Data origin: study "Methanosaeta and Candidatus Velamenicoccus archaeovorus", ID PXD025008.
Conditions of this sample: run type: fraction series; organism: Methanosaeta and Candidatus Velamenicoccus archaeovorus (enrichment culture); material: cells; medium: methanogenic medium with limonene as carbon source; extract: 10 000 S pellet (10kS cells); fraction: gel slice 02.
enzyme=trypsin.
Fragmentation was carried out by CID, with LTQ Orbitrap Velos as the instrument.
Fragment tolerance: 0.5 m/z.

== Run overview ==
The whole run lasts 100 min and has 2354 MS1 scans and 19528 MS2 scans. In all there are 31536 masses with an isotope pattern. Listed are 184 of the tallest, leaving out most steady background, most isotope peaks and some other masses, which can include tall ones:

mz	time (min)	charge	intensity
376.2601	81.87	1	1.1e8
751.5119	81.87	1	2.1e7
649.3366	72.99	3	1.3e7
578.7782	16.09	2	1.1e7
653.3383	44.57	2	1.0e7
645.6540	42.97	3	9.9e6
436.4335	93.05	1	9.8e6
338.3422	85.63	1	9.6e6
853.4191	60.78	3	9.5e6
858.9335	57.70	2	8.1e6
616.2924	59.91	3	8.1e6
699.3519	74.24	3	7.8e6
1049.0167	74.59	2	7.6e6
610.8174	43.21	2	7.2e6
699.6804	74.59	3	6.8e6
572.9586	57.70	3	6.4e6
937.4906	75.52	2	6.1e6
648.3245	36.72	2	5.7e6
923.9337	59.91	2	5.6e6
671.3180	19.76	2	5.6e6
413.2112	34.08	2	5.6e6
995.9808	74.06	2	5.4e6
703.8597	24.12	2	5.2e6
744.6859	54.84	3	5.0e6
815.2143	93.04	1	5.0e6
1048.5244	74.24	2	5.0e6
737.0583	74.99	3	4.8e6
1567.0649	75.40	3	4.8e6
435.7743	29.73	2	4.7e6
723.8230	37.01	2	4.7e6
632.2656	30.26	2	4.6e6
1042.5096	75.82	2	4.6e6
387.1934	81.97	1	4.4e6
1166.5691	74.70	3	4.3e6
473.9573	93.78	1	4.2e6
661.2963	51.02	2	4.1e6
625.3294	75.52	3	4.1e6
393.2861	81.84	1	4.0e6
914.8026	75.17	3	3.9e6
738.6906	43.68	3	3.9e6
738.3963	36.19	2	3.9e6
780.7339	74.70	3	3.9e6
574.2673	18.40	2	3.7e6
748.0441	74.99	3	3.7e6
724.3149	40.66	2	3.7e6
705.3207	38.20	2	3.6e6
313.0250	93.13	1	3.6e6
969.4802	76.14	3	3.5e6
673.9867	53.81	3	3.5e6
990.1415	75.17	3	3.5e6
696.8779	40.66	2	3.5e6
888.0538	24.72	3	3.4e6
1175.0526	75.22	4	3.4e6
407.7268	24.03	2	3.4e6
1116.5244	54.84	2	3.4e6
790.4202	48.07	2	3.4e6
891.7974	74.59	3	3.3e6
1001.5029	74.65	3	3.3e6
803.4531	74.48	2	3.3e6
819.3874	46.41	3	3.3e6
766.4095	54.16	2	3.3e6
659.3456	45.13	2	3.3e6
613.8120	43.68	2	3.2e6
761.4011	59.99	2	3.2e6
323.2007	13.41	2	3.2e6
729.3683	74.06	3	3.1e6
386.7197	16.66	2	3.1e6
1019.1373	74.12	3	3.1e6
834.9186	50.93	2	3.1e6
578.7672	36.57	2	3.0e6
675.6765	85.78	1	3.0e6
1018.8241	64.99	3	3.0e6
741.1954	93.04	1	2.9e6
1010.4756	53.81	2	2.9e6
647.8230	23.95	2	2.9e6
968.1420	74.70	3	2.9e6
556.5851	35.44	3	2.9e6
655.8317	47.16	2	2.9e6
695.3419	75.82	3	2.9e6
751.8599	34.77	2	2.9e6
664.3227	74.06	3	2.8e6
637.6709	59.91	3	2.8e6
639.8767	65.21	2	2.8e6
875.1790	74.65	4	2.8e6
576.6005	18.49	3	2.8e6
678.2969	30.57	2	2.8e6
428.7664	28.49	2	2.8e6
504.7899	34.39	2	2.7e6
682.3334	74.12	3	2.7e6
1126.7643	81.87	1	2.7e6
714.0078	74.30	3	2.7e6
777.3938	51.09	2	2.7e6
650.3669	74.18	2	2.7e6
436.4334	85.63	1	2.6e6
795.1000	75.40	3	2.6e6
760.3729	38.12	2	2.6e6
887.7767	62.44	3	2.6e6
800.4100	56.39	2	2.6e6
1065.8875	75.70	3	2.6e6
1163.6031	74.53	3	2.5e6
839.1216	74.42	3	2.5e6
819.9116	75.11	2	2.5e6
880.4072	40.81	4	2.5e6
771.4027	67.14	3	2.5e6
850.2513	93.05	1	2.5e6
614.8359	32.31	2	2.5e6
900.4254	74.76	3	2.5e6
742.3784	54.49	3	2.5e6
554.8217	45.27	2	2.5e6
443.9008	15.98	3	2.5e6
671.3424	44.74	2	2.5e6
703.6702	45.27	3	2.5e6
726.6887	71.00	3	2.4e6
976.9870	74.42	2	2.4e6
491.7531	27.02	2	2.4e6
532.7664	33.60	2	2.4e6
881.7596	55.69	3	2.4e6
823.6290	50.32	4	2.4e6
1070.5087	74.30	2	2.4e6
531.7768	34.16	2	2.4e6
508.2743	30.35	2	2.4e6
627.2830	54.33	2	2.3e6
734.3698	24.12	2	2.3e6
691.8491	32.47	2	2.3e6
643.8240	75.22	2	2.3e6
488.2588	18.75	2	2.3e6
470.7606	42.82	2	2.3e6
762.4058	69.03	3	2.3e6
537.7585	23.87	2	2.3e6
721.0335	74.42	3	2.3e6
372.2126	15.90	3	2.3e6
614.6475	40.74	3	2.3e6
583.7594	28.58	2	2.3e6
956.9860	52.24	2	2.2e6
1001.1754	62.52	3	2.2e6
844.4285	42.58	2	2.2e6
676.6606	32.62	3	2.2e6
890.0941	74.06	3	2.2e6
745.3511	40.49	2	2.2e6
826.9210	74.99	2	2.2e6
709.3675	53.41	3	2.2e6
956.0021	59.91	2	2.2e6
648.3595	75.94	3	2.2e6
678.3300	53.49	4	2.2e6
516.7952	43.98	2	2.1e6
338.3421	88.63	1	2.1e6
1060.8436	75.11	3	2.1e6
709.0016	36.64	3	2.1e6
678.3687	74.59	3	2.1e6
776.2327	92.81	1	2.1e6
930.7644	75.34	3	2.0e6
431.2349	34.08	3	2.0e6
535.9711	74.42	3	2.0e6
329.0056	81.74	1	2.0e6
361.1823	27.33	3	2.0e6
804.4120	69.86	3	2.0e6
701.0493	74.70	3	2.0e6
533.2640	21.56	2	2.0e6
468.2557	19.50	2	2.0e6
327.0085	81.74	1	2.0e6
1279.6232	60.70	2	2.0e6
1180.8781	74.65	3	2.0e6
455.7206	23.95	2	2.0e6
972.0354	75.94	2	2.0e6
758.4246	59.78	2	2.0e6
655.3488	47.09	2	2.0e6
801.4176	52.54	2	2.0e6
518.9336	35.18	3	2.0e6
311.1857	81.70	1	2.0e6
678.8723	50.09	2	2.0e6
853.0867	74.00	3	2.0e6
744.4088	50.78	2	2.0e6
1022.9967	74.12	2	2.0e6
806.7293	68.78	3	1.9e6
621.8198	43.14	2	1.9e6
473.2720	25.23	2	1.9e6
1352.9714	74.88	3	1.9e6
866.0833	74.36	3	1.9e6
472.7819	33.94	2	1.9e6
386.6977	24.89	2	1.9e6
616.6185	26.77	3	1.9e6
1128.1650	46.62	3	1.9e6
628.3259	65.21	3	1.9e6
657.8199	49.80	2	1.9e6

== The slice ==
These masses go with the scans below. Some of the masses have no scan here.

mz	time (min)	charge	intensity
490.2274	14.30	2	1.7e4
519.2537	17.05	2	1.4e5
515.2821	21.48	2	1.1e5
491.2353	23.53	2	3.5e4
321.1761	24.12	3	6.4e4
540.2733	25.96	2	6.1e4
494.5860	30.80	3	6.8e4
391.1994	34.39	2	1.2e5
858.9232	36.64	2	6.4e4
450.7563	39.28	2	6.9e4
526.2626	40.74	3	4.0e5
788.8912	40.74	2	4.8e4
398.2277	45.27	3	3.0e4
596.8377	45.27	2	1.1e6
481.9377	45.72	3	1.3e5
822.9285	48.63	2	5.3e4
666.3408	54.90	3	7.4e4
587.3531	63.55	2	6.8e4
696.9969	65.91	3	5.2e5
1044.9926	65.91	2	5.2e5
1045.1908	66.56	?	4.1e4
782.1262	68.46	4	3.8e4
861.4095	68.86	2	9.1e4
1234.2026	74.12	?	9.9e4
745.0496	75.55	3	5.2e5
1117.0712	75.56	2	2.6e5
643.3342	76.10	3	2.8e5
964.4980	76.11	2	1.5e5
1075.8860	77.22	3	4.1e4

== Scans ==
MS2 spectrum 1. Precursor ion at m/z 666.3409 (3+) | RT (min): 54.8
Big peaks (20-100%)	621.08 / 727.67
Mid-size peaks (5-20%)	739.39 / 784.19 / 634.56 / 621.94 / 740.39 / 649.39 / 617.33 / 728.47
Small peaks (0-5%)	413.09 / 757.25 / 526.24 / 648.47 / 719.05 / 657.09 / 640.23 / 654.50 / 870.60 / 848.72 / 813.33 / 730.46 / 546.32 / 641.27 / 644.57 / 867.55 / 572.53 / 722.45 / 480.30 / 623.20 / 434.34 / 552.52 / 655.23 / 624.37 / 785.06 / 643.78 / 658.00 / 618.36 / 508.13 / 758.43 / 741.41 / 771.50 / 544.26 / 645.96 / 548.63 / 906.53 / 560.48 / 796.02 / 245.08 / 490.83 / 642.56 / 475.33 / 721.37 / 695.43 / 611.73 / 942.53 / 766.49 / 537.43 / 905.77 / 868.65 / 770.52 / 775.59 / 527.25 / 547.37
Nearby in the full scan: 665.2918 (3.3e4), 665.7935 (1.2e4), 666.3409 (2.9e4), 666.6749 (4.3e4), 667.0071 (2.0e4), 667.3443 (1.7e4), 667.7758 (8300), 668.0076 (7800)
Fragment assignments: 546.32: y5, 617.33: y6, 730.46: y7, 867.55: y8, 434.34: y8 2+, 572.53: y10 2+, 621.08: y11 2+, 727.67: y13 2+, 784.19: y14 2+, 757.25: b7, 634.56: b11 2+, 413.09: b4-H2O, 526.24: b5-H2O, 640.23: b6-H2O, 739.39: b7-H2O, 527.25: b5-H2O iso1, 547.37: y5 iso1, 618.36: y6 iso1, 740.39: b7-H2O iso1, 758.43: b7 iso1, 868.65: y8 iso1
Best match: EGDELNVPYIHIAAATQR
Estimated probability: 99%

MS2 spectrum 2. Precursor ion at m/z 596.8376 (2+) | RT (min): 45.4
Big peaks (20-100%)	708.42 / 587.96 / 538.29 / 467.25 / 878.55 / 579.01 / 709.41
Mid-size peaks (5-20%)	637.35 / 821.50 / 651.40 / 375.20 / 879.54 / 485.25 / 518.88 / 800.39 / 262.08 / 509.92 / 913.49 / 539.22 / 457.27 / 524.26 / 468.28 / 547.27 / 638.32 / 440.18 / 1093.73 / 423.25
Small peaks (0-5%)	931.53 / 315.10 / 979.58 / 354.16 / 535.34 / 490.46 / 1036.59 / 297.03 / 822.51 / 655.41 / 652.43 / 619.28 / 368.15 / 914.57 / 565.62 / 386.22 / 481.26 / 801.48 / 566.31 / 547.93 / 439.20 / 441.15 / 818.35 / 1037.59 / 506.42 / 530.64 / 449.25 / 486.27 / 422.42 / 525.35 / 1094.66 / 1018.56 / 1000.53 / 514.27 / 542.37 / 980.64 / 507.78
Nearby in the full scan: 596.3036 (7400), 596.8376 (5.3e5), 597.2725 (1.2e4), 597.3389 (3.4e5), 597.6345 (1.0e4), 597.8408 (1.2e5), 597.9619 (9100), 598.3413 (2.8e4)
Fragment assignments: 262.08: y2, 375.20: y3, 538.29: y4, 651.40: y5, 708.42: y6, 821.50: y7, 878.55: y8, 979.58: y9, 490.46: y9 2+, 1036.59: y10, 518.88: y10 2+, 1093.73: y11, 547.27: y11 2+, 315.10: b4, 485.25: b6, 542.37: b7, 655.41: b8, 818.35: b9, 931.53: b10, 509.92: y10-H2O 2+, 354.16: b5-H2O, 467.25: b6-H2O, 524.26: b7-H2O, 637.35: b8-H2O, 800.39: b9-H2O, 913.49: b10-H2O, 1000.53: b11-H2O, 457.27: a6, 587.96: precursor-H2O 2+, 468.28: b6-H2O iso1, 486.27: b6 iso1, 525.35: b7-H2O iso1, 539.22: y4 iso1, 638.32: b8-H2O iso1, 652.43: y5 iso1, 709.41: y6 iso1, 801.48: b9-H2O iso1, 822.51: y7 iso1, 879.54: y8 iso1, 914.57: b10-H2O iso1, 980.64: y9 iso1, 1037.59: y10 iso1, 1094.66: y11 iso1
Best match: VGGTGLGLYISR
Estimated probability: 99%

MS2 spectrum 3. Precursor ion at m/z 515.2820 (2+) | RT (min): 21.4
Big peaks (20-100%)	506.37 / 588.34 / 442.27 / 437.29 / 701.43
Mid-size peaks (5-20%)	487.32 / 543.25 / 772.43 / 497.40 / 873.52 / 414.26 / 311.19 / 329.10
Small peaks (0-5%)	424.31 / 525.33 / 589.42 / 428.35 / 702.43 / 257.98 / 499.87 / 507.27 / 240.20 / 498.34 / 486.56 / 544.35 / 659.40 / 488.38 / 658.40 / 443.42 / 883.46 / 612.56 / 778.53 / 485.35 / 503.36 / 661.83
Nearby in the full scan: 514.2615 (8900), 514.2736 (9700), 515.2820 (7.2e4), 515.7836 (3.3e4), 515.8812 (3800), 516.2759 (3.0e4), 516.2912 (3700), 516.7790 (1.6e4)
Fragment assignments: 487.32: y4, 588.34: y5, 701.43: y6, 772.43: y7, 873.52: y8, 437.29: y8 2+, 329.10: b4, 442.27: b5, 543.25: b6, 883.46: b9, 428.35: y8-H2O 2+, 240.20: b3-H2O, 311.19: b4-H2O, 424.31: b5-H2O, 525.33: b6-H2O, 414.26: a5, 506.37: precursor-H2O 2+, 443.42: b5 iso1, 488.38: y4 iso1, 544.35: b6 iso1, 589.42: y5 iso1, 702.43: y6 iso1
Best match: GVTALTPNEK
Estimated probability: 99%

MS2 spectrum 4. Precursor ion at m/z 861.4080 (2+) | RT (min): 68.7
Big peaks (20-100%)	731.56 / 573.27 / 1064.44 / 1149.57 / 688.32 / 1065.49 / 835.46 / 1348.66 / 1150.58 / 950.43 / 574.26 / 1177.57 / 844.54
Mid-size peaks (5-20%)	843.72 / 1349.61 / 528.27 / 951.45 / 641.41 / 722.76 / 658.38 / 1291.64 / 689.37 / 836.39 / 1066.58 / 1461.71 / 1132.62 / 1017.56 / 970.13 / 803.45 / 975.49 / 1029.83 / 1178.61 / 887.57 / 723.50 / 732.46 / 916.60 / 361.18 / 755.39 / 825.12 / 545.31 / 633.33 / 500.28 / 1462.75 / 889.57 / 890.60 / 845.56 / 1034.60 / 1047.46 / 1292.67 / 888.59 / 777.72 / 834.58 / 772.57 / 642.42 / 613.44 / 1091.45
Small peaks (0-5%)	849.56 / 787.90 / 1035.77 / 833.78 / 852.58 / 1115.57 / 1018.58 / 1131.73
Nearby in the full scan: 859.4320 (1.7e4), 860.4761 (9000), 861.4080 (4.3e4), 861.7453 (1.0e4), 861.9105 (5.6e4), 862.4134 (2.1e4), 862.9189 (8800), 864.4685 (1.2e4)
Fragment assignments: 361.18: y3, 573.27: y5, 688.32: y6, 835.46: y7, 950.43: y8, 1064.44: y9, 1177.57: y10, 1291.64: y11, 1348.66: y12, 1461.71: y13, 731.56: y13 2+, 787.90: y14 2+, 545.31: b5, 658.38: b6, 772.57: b7, 887.57: b8, 1034.60: b9, 1149.57: b10, 1047.46: y9-NH3, 528.27: b5-NH3, 641.41: b6-NH3, 755.39: b7-NH3, 1017.56: b9-NH3, 1131.73: b10-H2O, 1132.62: b10-NH3, 852.58: precursor-H2O 2+, 574.26: y5 iso1, 642.42: b6-NH3 iso1, 689.37: y6 iso1, 836.39: y7 iso1, 888.59: b8 iso1, 951.45: y8 iso1, 1018.58: b9-NH3 iso1, 1035.77: b9 iso1, 1065.49: y9 iso1, 1150.58: b10 iso1, 1178.61: y10 iso1, 1292.67: y11 iso1, 1349.61: y12 iso1, 1462.75: y13 iso1
Best match: FILGNLNDFDPDADR
Estimated probability: 99%

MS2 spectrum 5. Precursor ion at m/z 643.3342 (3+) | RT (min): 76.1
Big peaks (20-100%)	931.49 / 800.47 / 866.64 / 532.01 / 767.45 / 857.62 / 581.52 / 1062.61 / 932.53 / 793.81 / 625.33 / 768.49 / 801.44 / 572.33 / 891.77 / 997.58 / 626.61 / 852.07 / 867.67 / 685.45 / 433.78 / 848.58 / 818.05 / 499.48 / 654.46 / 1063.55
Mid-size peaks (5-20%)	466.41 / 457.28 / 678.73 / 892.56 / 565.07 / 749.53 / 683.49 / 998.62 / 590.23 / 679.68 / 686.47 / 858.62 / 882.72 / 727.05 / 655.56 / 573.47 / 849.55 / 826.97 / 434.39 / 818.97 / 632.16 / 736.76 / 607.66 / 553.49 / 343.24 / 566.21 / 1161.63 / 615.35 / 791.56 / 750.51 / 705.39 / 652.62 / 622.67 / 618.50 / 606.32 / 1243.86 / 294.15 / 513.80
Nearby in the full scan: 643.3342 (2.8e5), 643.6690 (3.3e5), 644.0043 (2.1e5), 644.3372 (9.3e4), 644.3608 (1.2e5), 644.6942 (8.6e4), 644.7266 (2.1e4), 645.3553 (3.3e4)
Fragment assignments: 294.15: y2, 457.28: y3, 572.33: y4, 685.45: y5, 800.47: y6, 931.49: y7, 466.41: y7 2+, 1062.61: y8, 532.01: y8 2+, 1161.63: y9, 581.52: y9 2+, 793.81: y13 2+, 857.62: y14 2+, 343.24: b3, 553.49: b5, 654.46: b6, 767.45: b7, 866.64: b8, 433.78: b8 2+, 997.58: b9, 499.48: b9 2+, 565.07: b10 2+, 1243.86: b11, 622.67: b11 2+, 818.05: b14 2+, 891.77: b15 2+, 749.53: b7-H2O, 882.72: b15-H2O 2+, 848.58: b8-H2O or y14-H2O 2+, 573.47: y4 iso1, 655.56: b6 iso1, 686.47: y5 iso1, 768.49: b7 iso1, 801.44: y6 iso1, 867.67: b8 iso1, 932.53: y7 iso1, 998.62: b9 iso1, 1063.55: y8 iso1
Best match: TLQPLTIVMMDLDYFK
Estimated probability: 99%

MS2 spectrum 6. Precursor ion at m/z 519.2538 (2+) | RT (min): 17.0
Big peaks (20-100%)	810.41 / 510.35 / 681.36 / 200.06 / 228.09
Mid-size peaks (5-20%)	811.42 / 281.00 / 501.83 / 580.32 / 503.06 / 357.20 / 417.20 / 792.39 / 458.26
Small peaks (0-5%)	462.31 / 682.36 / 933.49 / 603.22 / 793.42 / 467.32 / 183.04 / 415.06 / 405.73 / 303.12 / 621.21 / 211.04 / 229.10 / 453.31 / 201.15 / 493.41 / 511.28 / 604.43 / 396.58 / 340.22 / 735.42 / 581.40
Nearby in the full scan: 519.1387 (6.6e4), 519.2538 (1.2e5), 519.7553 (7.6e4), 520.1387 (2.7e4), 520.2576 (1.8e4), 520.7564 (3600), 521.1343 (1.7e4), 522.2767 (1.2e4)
Fragment assignments: 417.20: y3, 580.32: y4, 681.36: y5, 810.41: y6, 462.31: y7 2+, 228.09: b2, 357.20: b3, 458.26: b4, 792.39: y6-H2O, 340.22: b3-NH3, 603.22: b5-H2O, 200.06: a2, 510.35: precursor-H2O 2+, 581.40: y4 iso1, 682.36: y5 iso1, 811.42: y6 iso1
Best match: NIETYNQR
Estimated probability: 99%

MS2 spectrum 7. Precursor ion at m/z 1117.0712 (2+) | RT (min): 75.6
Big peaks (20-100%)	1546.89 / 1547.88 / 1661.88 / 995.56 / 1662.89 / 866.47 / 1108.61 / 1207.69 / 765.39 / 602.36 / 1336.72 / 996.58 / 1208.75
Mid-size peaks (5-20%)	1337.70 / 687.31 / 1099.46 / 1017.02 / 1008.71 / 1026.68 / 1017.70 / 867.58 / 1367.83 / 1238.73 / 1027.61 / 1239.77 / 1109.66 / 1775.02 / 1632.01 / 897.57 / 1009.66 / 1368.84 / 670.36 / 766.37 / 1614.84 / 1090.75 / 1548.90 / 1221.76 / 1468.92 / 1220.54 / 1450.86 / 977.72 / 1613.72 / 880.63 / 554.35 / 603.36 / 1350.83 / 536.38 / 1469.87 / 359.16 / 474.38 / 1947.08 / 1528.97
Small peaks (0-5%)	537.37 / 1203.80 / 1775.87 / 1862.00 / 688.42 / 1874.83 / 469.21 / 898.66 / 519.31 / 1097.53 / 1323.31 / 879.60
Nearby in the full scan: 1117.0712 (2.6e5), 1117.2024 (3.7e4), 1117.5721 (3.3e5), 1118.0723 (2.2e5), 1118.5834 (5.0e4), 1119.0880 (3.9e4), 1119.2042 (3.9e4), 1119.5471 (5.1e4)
Fragment assignments: 359.16: y3, 474.38: y4, 602.36: y6, 765.39: y7, 866.47: y8, 995.56: y9, 1108.61: y10, 1207.69: y11, 1336.72: y12, 1546.89: y14, 1661.88: y15, 1775.02: y16, 1862.00: y17, 1017.02: y19 2+, 687.31: b7, 897.57: b9, 1026.68: b10, 1238.73: b12, 1367.83: b13, 1468.92: b14, 1632.01: b15, 1874.83: b18, 1528.97: y14-H2O, 554.35: b6-H2O, 670.36: b7-NH3, 880.63: b9-NH3, 1221.76: b12-NH3, 1350.83: b13-NH3, 1450.86: b14-H2O, 1613.72: b15-H2O, 1614.84: b15-NH3, 1097.53: a11, 603.36: y6 iso1, 688.42: b7 iso1, 867.58: y8 iso1, 898.66: b9 iso1, 996.58: y9 iso1, 1027.61: b10 iso1, 1109.66: y10 iso1, 1208.75: y11 iso1, 1239.77: b12 iso1, 1337.70: y12 iso1, 1368.84: b13 iso1, 1469.87: b14 iso1, 1547.88: y14 iso1, 1662.89: y15 iso1, 1775.87: y16 iso1
Best match: SLGNSIDPLEVIETYGADALR
Estimated probability: 99%

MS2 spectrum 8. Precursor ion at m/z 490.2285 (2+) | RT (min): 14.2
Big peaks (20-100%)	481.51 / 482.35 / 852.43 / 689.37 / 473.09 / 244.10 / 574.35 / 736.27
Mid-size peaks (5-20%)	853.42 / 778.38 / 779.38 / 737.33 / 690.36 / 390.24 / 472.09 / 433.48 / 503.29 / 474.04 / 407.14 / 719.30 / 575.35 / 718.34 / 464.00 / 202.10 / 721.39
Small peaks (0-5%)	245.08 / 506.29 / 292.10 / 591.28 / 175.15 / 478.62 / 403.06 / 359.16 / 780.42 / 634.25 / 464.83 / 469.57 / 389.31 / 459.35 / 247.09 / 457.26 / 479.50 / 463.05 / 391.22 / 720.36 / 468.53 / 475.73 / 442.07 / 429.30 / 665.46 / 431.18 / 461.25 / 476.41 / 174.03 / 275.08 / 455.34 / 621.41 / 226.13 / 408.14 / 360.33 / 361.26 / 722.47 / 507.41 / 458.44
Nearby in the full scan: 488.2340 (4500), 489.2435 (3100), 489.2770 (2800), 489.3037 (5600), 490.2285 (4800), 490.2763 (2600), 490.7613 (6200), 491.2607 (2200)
Fragment assignments: 244.10: y2, 359.16: y3, 506.29: y4, 634.25: y5, 721.39: y6, 778.38: y7, 433.48: y8 2+, 202.10: b2, 736.27: b7, 226.13: y2-H2O, 457.26: b5-NH3, 718.34: b7-H2O, 719.30: b7-NH3, 174.03: a2, 481.51: precursor-H2O 2+, 507.41: y4 iso1, 720.36: b7-NH3 iso1, 722.47: y6 iso1
Best match: NSGSQFDPK
Estimated probability: 99%

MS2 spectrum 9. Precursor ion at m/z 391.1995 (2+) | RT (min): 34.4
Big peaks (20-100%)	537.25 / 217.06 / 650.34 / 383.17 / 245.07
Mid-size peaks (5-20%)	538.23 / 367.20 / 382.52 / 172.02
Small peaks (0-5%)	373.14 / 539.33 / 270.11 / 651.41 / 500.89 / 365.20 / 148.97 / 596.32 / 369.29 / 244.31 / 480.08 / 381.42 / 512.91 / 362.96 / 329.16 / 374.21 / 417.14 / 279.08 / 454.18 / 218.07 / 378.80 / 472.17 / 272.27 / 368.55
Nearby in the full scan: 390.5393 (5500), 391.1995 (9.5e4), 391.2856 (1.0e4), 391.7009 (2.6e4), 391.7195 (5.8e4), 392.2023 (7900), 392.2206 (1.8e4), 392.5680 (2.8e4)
Fragment assignments: 365.20: y3, 537.25: y5, 650.34: y6, 245.07: b2, 217.06: a2, 383.17: precursor-NH3 2+, 538.23: y5 iso1, 651.41: y6 iso1
Best match: MLGDFAK
Estimated probability: 99%

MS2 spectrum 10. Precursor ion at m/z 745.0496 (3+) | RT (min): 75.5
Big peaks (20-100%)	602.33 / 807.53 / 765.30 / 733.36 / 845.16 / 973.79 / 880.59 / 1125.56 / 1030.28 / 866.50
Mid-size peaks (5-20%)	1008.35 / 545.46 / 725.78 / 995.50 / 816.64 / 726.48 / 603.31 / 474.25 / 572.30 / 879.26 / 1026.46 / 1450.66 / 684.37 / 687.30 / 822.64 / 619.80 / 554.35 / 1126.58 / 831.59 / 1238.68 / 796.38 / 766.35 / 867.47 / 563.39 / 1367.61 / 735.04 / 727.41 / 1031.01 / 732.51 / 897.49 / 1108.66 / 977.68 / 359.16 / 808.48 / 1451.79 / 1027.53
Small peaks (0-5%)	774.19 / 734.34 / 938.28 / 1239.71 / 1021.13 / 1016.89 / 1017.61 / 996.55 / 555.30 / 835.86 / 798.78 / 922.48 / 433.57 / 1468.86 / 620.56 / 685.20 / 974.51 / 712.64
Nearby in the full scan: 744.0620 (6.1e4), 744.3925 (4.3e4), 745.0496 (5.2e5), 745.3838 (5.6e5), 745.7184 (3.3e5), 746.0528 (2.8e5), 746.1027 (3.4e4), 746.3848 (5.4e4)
The same neutral mass as scan 7, in a different charge state and at about the same time. Shared peaks include that scan's b13, b14, y3, y4, y6, y7, y8 and y9.
Fragment assignments: 359.16: y3, 474.25: y4, 602.33: y6, 765.30: y7, 866.50: y8, 995.50: y9, 774.19: y14 2+, 831.59: y15 2+, 572.30: b6, 687.30: b7, 897.49: b9, 1026.46: b10, 1125.56: b11, 563.39: b11 2+, 1238.68: b12, 619.80: b12 2+, 1367.61: b13, 684.37: b13 2+, 1468.86: b14, 735.04: b14 2+, 816.64: b15 2+, 845.16: b16 2+, 880.59: b17 2+, 973.79: b19 2+, 1030.28: b20 2+, 822.64: y15-H2O 2+, 922.48: y17-H2O 2+, 1450.66: b14-H2O, 807.53: b15-H2O 2+, 835.86: b16-H2O 2+, 1021.13: b20-H2O 2+, 554.35: b11-H2O 2+ or b6-H2O, 725.78: y13 2+ or b14-H2O 2+, 603.31: y6 iso1, 867.47: y8 iso1, 996.55: y9 iso1, 1027.53: b10 iso1, 1126.58: b11 iso1, 1239.71: b12 iso1, 1451.79: b14-H2O iso1
Best match: SLGNSIDPLEVIETYGADALR
Estimated probability: 99%

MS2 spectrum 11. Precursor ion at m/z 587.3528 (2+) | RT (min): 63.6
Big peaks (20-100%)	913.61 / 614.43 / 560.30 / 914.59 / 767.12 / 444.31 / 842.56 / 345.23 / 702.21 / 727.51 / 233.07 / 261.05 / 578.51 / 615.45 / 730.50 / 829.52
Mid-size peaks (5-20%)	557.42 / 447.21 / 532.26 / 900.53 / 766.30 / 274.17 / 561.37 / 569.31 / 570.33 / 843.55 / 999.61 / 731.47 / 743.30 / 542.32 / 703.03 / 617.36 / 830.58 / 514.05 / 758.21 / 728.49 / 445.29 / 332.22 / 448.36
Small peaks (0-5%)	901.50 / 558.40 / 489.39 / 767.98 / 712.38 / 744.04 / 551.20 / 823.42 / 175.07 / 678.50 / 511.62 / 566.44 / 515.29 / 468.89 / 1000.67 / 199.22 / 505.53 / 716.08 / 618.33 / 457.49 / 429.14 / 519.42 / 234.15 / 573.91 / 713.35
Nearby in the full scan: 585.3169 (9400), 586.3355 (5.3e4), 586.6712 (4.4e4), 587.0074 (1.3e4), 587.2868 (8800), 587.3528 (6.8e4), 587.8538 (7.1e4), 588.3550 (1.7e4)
Fragment assignments: 175.07: y1, 274.17: y2, 345.23: y3, 444.31: y4, 557.42: y5, 614.43: y6, 727.51: y7, 842.56: y8, 913.61: y9, 457.49: y9 2+, 261.05: b2, 332.22: b3, 447.21: b4, 560.30: b5, 617.36: b6, 730.50: b7, 829.52: b8, 900.53: b9, 999.61: b10, 429.14: b4-H2O, 542.32: b5-H2O, 712.38: b7-H2O, 233.07: a2, 578.51: precursor-H2O 2+, 445.29: y4 iso1, 448.36: b4 iso1, 558.40: y5 iso1, 561.37: b5 iso1, 615.45: y6 iso1, 618.33: b6 iso1, 728.49: y7 iso1, 731.47: b7 iso1, 830.58: b8 iso1, 843.55: y8 iso1, 901.50: b9 iso1, 914.59: y9 iso1, 1000.67: b10 iso1
Best match: FLADLGLVAVR
Estimated probability: 99%

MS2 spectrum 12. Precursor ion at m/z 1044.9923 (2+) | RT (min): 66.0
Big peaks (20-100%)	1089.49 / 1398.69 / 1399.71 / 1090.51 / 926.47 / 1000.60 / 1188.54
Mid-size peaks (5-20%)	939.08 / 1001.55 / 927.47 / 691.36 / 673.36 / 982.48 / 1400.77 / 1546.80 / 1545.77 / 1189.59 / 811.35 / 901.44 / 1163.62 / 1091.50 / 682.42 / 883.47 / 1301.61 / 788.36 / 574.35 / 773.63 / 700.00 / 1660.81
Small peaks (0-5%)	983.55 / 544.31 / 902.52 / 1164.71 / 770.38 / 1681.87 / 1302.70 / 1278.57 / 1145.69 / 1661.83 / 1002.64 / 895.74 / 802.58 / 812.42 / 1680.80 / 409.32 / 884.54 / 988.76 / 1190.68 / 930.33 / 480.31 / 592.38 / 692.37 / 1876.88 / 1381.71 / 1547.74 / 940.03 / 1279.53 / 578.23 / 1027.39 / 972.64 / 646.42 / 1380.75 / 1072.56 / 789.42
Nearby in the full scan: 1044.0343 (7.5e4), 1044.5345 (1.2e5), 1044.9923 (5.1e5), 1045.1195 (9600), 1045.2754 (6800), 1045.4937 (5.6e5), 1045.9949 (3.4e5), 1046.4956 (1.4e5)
Fragment assignments: 409.32: y3, 480.31: y4, 682.42: y6, 811.35: y7, 926.47: y8, 1089.49: y9, 1188.54: y10, 1301.61: y11, 1398.69: y12, 700.00: y12 2+, 1545.77: y13, 773.63: y13 2+, 1660.81: y14, 1876.88: y16, 939.08: y16 2+, 544.31: b5, 691.36: b6, 788.36: b7, 901.44: b8, 1000.60: b9, 1163.62: b10, 1278.57: b11, 1680.80: b15, 578.23: y5-NH3, 1380.75: y12-H2O, 1381.71: y12-NH3, 673.36: b6-H2O, 770.38: b7-H2O, 883.47: b8-H2O, 982.48: b9-H2O, 1145.69: b10-H2O, 972.64: a9, 692.37: b6 iso1, 789.42: b7 iso1, 812.42: y7 iso1, 884.54: b8-H2O iso1, 902.52: b8 iso1, 927.47: y8 iso1, 1001.55: b9 iso1, 1090.51: y9 iso1, 1164.71: b10 iso1, 1189.59: y10 iso1, 1279.53: b11 iso1, 1302.70: y11 iso1, 1399.71: y12 iso1, 1546.80: y13 iso1, 1661.83: y14 iso1, 1681.87: b15 iso1
Best match: IVSEDFPLVYDESDASFR
Estimated probability: 99%

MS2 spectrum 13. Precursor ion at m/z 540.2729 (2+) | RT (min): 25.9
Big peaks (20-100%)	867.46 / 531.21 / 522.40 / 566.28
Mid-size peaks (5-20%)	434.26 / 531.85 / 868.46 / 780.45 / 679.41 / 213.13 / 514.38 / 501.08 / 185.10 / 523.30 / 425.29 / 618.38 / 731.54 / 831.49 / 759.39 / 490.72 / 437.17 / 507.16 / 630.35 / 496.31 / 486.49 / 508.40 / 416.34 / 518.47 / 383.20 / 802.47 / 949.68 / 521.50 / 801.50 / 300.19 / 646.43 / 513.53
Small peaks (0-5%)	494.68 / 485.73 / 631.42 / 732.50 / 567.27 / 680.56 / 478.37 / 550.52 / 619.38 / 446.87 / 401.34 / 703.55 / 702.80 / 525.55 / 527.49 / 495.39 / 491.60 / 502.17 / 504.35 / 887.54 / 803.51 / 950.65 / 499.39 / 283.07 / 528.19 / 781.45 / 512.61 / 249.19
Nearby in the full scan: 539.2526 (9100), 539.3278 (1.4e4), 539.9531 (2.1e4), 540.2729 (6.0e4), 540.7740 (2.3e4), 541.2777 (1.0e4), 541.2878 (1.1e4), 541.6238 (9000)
Fragment assignments: 437.17: y3, 566.28: y4, 679.41: y5, 780.45: y6, 867.46: y7, 434.26: y7 2+, 490.72: y8 2+, 213.13: b2, 300.19: b3, 401.34: b4, 514.38: b5, 425.29: y7-H2O 2+, 383.20: b4-H2O, 496.31: b5-H2O, 887.54: b8-H2O, 185.10: a2, 531.21: precursor-H2O 2+, 567.27: y4 iso1, 680.56: y5 iso1, 781.45: y6 iso1, 868.46: y7 iso1
Best match: VLSTLEM[Oxidation]DR
Estimated probability: 99%

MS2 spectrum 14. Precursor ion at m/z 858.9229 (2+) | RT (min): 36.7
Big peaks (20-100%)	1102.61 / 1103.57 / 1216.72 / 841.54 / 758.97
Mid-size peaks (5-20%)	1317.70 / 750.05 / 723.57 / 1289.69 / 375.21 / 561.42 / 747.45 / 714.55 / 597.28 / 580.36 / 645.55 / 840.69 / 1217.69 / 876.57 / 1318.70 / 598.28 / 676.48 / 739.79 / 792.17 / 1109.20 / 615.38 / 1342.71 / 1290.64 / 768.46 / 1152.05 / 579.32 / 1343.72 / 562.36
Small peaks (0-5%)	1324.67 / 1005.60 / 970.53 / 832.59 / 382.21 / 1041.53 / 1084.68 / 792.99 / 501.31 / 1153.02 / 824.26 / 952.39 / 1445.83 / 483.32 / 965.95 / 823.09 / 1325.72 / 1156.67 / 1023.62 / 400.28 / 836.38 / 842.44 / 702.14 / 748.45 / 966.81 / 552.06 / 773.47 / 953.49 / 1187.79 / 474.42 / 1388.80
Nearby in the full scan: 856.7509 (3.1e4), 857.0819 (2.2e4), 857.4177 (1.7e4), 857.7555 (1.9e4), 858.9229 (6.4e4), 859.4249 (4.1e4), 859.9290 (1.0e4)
Fragment assignments: 375.21: y3, 474.42: y4, 561.42: y5, 676.48: y6, 747.45: y7, 876.57: y8, 1005.60: y9, 1102.61: y10, 1216.72: y11, 1317.70: y12, 1388.80: y13, 1445.83: y14, 723.57: y14 2+, 758.97: y15 2+, 400.28: b5, 501.31: b6, 615.38: b7, 841.54: b9, 970.53: b10, 1041.53: b11, 1156.67: b12, 1342.71: b14, 1084.68: y10-H2O, 714.55: y14-H2O 2+, 750.05: y15-H2O 2+, 382.21: b5-H2O, 483.32: b6-H2O, 597.28: b7-H2O, 1023.62: b11-H2O, 1324.67: b14-H2O, 562.36: y5 iso1, 748.45: y7 iso1, 842.44: b9 iso1, 1103.57: y10 iso1, 1217.69: y11 iso1, 1318.70: y12 iso1, 1343.72: b14 iso1
Best match: SLAGATNPEEADSVSIR
Estimated probability: 99%

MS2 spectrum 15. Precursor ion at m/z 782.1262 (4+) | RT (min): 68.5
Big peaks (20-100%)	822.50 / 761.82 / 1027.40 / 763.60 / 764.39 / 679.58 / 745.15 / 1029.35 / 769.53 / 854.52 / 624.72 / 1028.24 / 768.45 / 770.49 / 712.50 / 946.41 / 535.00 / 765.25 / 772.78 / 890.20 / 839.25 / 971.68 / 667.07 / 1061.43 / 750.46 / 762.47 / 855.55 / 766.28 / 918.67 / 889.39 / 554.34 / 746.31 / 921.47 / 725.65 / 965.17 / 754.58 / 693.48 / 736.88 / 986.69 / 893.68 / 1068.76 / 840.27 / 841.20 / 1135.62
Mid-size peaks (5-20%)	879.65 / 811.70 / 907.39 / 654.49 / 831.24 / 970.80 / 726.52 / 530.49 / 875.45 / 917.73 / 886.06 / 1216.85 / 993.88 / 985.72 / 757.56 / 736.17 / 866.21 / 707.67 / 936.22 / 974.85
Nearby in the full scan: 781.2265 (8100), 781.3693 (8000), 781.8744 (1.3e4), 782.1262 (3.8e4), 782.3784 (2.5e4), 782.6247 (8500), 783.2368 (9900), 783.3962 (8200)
Fragment assignments: 530.49: y4, 693.48: y5, 535.00: y8 2+, 918.67: y15 2+, 769.53: b13 2+, 879.65: b15 2+, 936.22: b16 2+, 1029.35: b18 2+, 1216.85: b21 2+, 971.68: b17 2+ or y7
Best match: TTYKLDIDNPQTM[Oxidation]GYLADPDYYLEIR with an M+1 precursor
Estimated probability: 60%

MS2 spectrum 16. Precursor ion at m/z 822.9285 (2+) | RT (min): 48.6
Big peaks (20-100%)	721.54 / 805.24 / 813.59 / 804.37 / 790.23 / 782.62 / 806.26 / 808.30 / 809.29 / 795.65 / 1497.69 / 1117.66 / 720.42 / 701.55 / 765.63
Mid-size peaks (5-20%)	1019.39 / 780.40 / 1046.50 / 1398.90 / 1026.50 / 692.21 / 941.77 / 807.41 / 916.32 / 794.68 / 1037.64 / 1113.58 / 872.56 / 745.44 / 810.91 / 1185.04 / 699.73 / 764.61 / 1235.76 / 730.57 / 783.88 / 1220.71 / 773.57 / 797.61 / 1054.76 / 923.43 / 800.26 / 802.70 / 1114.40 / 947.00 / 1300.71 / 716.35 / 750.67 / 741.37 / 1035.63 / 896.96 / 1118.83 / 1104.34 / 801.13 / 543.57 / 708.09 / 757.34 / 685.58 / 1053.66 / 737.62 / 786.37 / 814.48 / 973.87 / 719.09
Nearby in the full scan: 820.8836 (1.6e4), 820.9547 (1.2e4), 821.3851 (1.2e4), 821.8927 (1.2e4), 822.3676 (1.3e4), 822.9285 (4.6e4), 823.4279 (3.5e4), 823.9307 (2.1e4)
Fragment assignments: none
Best match: no reliable match

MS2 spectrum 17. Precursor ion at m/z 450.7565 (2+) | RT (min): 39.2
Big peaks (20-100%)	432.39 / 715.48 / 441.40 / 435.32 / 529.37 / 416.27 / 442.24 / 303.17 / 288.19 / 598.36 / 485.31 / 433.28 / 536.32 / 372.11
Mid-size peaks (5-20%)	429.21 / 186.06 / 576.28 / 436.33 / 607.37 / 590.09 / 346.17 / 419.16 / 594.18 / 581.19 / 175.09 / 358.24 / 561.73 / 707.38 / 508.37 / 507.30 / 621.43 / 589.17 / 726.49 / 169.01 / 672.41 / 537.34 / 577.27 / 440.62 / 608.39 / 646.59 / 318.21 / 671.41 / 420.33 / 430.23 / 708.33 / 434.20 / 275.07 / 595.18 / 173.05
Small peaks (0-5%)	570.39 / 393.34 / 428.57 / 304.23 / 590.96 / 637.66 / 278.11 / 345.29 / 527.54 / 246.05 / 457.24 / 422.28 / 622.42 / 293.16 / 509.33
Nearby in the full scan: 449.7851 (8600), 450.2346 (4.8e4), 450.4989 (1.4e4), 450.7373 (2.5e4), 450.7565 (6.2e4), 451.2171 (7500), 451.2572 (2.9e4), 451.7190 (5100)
Fragment assignments: 175.09: y1, 303.17: y3, 416.27: y4, 529.37: y5, 715.48: y6, 358.24: y6 2+, 422.28: y7 2+, 186.06: b2, 372.11: b3, 485.31: b4, 598.36: b5, 726.49: b7, 169.01: b2-NH3, 457.24: a4, 570.39: a5, 441.40: precursor-H2O 2+
Best match: GQWIIGAR
Estimated probability: 99%

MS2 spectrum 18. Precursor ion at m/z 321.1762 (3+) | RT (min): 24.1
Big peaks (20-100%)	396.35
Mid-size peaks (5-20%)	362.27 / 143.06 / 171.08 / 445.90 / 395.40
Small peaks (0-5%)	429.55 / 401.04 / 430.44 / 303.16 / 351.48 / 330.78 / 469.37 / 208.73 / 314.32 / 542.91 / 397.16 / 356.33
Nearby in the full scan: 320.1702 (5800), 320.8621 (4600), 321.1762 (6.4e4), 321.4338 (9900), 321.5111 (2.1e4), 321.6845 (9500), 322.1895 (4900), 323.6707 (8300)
Fragment assignments: 303.16: y2, 396.35: y6 2+, 445.90: y7 2+, 171.08: b2, 143.06: a2
Best match: AVMDEIKR
Estimated probability: 99%

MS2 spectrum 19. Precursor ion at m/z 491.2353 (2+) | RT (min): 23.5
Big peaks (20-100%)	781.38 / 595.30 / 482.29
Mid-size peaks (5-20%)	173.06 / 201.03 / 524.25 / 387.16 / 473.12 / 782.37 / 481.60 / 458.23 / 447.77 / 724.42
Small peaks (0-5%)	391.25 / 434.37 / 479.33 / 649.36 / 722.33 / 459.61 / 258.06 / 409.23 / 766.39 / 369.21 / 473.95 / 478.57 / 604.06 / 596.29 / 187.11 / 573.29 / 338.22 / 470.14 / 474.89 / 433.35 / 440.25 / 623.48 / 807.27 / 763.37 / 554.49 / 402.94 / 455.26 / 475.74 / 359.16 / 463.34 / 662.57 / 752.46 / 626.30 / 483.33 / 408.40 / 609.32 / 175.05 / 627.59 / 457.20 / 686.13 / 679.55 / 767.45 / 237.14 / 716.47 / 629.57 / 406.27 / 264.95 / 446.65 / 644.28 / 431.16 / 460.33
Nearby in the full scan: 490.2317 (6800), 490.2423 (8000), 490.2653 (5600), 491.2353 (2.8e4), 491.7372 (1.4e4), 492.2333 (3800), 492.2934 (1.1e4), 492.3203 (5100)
Fragment assignments: 338.22: y2, 409.23: y3, 524.25: y4, 595.30: y5, 724.42: y6, 781.38: y7, 447.77: y8 2+, 201.03: b2, 258.06: b3, 387.16: b4, 458.23: b5, 573.29: b6, 369.21: b4-H2O, 173.06: a2, 482.29: precursor-H2O 2+, 596.29: y5 iso1, 782.37: y7 iso1
Best match: SLGEADAYR
Estimated probability: 99%

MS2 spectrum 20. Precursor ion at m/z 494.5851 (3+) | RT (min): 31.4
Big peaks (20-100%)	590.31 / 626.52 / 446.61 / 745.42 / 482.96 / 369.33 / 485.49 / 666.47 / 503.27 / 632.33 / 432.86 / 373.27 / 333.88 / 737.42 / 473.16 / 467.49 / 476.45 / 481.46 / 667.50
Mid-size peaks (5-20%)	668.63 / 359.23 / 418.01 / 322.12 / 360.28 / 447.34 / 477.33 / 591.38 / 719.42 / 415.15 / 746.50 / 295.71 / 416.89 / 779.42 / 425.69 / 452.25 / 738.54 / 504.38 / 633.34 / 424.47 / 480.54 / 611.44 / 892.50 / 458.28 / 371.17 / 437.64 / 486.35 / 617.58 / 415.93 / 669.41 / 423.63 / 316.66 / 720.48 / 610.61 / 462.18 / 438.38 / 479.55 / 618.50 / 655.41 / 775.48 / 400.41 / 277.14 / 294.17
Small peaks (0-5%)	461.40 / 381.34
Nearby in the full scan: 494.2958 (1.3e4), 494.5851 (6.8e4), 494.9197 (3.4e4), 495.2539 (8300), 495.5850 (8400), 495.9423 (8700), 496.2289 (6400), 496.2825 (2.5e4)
Fragment assignments: 590.31: y6, 295.71: y6 2+, 737.42: y7, 369.33: y7 2+, 425.69: y8 2+, 632.33: b5, 316.66: b5 2+, 745.42: b6, 373.27: b6 2+, 892.50: b7, 446.61: b7 2+, 416.89: y8-H2O 2+, 481.46: b8-H2O 2+ or y9-H2O 2+, 503.27: y5 or b4, 591.38: y6 iso1, 633.34: b5 iso1, 738.54: y7 iso1, 746.50: b6 iso1
Best match: M[Oxidation]NKLEIFSGNANK
Estimated probability: 99%

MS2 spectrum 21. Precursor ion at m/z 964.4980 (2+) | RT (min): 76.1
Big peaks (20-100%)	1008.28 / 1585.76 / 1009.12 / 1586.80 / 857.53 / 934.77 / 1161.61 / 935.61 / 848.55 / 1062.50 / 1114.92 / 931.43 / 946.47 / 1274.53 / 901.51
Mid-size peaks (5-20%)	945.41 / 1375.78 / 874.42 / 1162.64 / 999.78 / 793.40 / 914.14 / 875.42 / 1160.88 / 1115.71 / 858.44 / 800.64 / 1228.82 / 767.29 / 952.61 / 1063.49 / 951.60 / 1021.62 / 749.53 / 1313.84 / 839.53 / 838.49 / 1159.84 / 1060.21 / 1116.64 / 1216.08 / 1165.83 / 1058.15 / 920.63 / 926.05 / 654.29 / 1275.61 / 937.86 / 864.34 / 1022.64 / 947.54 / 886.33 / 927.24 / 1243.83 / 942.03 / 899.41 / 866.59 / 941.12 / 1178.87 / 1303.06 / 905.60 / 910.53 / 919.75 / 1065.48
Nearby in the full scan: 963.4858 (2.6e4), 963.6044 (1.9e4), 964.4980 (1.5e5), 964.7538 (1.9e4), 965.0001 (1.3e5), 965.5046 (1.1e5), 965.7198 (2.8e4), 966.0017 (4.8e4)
Same neutral mass as scan 5, in a different charge state and at about the same time. Shared peaks include that scan's b8, b11, y6, y7, y8, y9, y13 2+ and y14 2+.
Fragment assignments: 800.64: y6, 931.43: y7, 1062.50: y8, 1161.61: y9, 1274.53: y10, 1375.78: y11, 1585.76: y13, 793.40: y13 2+, 857.53: y14 2+, 914.14: y15 2+, 654.29: b6, 767.29: b7, 866.59: b8, 1243.83: b11, 749.53: b7-H2O, 848.55: b8-H2O or y14-H2O 2+, 1063.49: y8 iso1, 1162.64: y9 iso1, 1275.61: y10 iso1, 1586.80: y13 iso1
Best match: TLQPLTIVMMDLDYFK
Estimated probability: 99%

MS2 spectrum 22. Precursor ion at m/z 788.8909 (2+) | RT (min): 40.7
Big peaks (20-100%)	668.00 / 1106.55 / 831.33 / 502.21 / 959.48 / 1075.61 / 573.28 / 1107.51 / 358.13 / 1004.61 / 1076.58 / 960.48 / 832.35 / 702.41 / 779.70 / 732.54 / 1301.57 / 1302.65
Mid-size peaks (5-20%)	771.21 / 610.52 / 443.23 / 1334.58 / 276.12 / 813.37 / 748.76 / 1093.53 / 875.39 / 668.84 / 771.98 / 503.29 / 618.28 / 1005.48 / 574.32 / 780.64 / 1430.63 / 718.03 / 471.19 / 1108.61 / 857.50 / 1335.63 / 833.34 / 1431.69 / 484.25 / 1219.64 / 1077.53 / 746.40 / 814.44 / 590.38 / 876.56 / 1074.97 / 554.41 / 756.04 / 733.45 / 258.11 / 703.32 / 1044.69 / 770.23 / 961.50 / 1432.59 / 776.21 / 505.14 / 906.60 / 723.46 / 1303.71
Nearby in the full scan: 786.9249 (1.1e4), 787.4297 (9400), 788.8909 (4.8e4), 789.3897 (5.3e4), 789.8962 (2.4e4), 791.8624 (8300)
Fragment assignments: 276.12: y2, 502.21: y4, 573.28: y5, 702.41: y6, 831.33: y7, 959.48: y8, 1106.55: y9, 1219.64: y10, 610.52: y10 2+, 1334.58: y11, 668.00: y11 2+, 732.54: y12 2+, 358.13: b3, 471.19: b4, 618.28: b5, 746.40: b6, 875.39: b7, 1004.61: b8, 1075.61: b9, 1301.57: b11, 1430.63: b12, 258.11: y2-H2O, 484.25: y4-H2O, 813.37: y7-H2O, 723.46: y12-H2O 2+, 857.50: b7-H2O, 443.23: a4, 590.38: a5, 779.70: precursor-H2O 2+, 503.29: y4 iso1, 574.32: y5 iso1, 703.32: y6 iso1, 814.44: y7-H2O iso1, 832.35: y7 iso1, 876.56: b7 iso1, 960.48: y8 iso1, 1005.48: b8 iso1, 1076.58: b9 iso1, 1107.51: y9 iso1, 1302.65: b11 iso1, 1335.63: y11 iso1, 1431.69: b12 iso1
Best match: IEDIFKEEAPEEK
Estimated probability: 99%

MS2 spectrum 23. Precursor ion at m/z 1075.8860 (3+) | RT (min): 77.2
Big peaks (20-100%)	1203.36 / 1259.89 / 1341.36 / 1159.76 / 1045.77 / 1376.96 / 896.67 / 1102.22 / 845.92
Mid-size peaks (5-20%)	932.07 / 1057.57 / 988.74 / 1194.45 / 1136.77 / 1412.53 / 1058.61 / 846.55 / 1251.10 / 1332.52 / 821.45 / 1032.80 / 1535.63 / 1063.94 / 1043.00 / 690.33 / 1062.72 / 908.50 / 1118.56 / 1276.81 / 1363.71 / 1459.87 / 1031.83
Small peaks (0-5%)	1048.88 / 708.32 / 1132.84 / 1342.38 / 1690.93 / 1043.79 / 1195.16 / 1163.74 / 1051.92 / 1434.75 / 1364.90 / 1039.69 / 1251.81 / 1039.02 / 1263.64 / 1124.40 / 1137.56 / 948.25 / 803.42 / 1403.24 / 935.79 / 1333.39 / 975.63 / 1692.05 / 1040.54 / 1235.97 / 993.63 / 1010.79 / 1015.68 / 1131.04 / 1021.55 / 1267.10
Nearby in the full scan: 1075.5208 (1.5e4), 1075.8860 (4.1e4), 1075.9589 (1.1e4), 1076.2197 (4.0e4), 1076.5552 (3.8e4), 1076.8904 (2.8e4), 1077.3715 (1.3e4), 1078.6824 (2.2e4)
Fragment assignments: 1690.93: y15, 845.92: y15 2+, 896.67: y16 2+, 932.07: y17 2+, 988.74: y18 2+, 1045.77: y19 2+, 1102.22: y20 2+, 1159.76: y21 2+, 1203.36: y22 2+, 1259.89: y23 2+, 1341.36: y24 2+, 1376.96: y25 2+, 1412.53: y26 2+, 708.32: b7, 821.45: b8, 908.50: b9, 1363.71: b13, 1434.75: b14, 1194.45: y22-H2O 2+, 690.33: b7-H2O, 803.42: b8-H2O, 1118.56: b11-H2O, 1136.77: b11 or b22 2+, 1364.90: b13 iso1, 1692.05: y15 iso1
Best match: DDATAAYLSDLNLATPALEDIVHQMIGLVR
Estimated probability: 90%

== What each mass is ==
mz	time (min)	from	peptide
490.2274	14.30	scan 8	NSGSQFDPK
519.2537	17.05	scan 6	NIETYNQR
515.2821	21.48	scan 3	GVTALTPNEK
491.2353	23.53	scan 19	SLGEADAYR
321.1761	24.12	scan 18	AVMDEIKR
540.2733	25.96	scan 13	VLSTLEM[Oxidation]DR
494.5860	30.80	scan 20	M[Oxidation]NKLEIFSGNANK
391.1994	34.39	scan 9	MLGDFAK
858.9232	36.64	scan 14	SLAGATNPEEADSVSIR
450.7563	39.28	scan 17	GQWIIGAR
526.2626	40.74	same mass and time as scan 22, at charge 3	IEDIFKEEAPEEK
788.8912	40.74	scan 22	IEDIFKEEAPEEK
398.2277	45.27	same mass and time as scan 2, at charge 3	VGGTGLGLYISR
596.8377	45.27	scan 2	VGGTGLGLYISR
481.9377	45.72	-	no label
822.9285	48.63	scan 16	no label
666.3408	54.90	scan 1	EGDELNVPYIHIAAATQR
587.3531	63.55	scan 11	FLADLGLVAVR
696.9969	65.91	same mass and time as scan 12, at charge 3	IVSEDFPLVYDESDASFR
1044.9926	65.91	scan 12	IVSEDFPLVYDESDASFR
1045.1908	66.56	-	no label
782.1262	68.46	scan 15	TTYKLDIDNPQTM[Oxidation]GYLADPDYYLEIR with an M+1 precursor (uncertain)
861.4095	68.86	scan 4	FILGNLNDFDPDADR
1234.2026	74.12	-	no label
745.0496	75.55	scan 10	SLGNSIDPLEVIETYGADALR
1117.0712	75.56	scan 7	SLGNSIDPLEVIETYGADALR
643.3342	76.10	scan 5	TLQPLTIVMMDLDYFK
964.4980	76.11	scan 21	TLQPLTIVMMDLDYFK
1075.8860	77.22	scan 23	DDATAAYLSDLNLATPALEDIVHQMIGLVR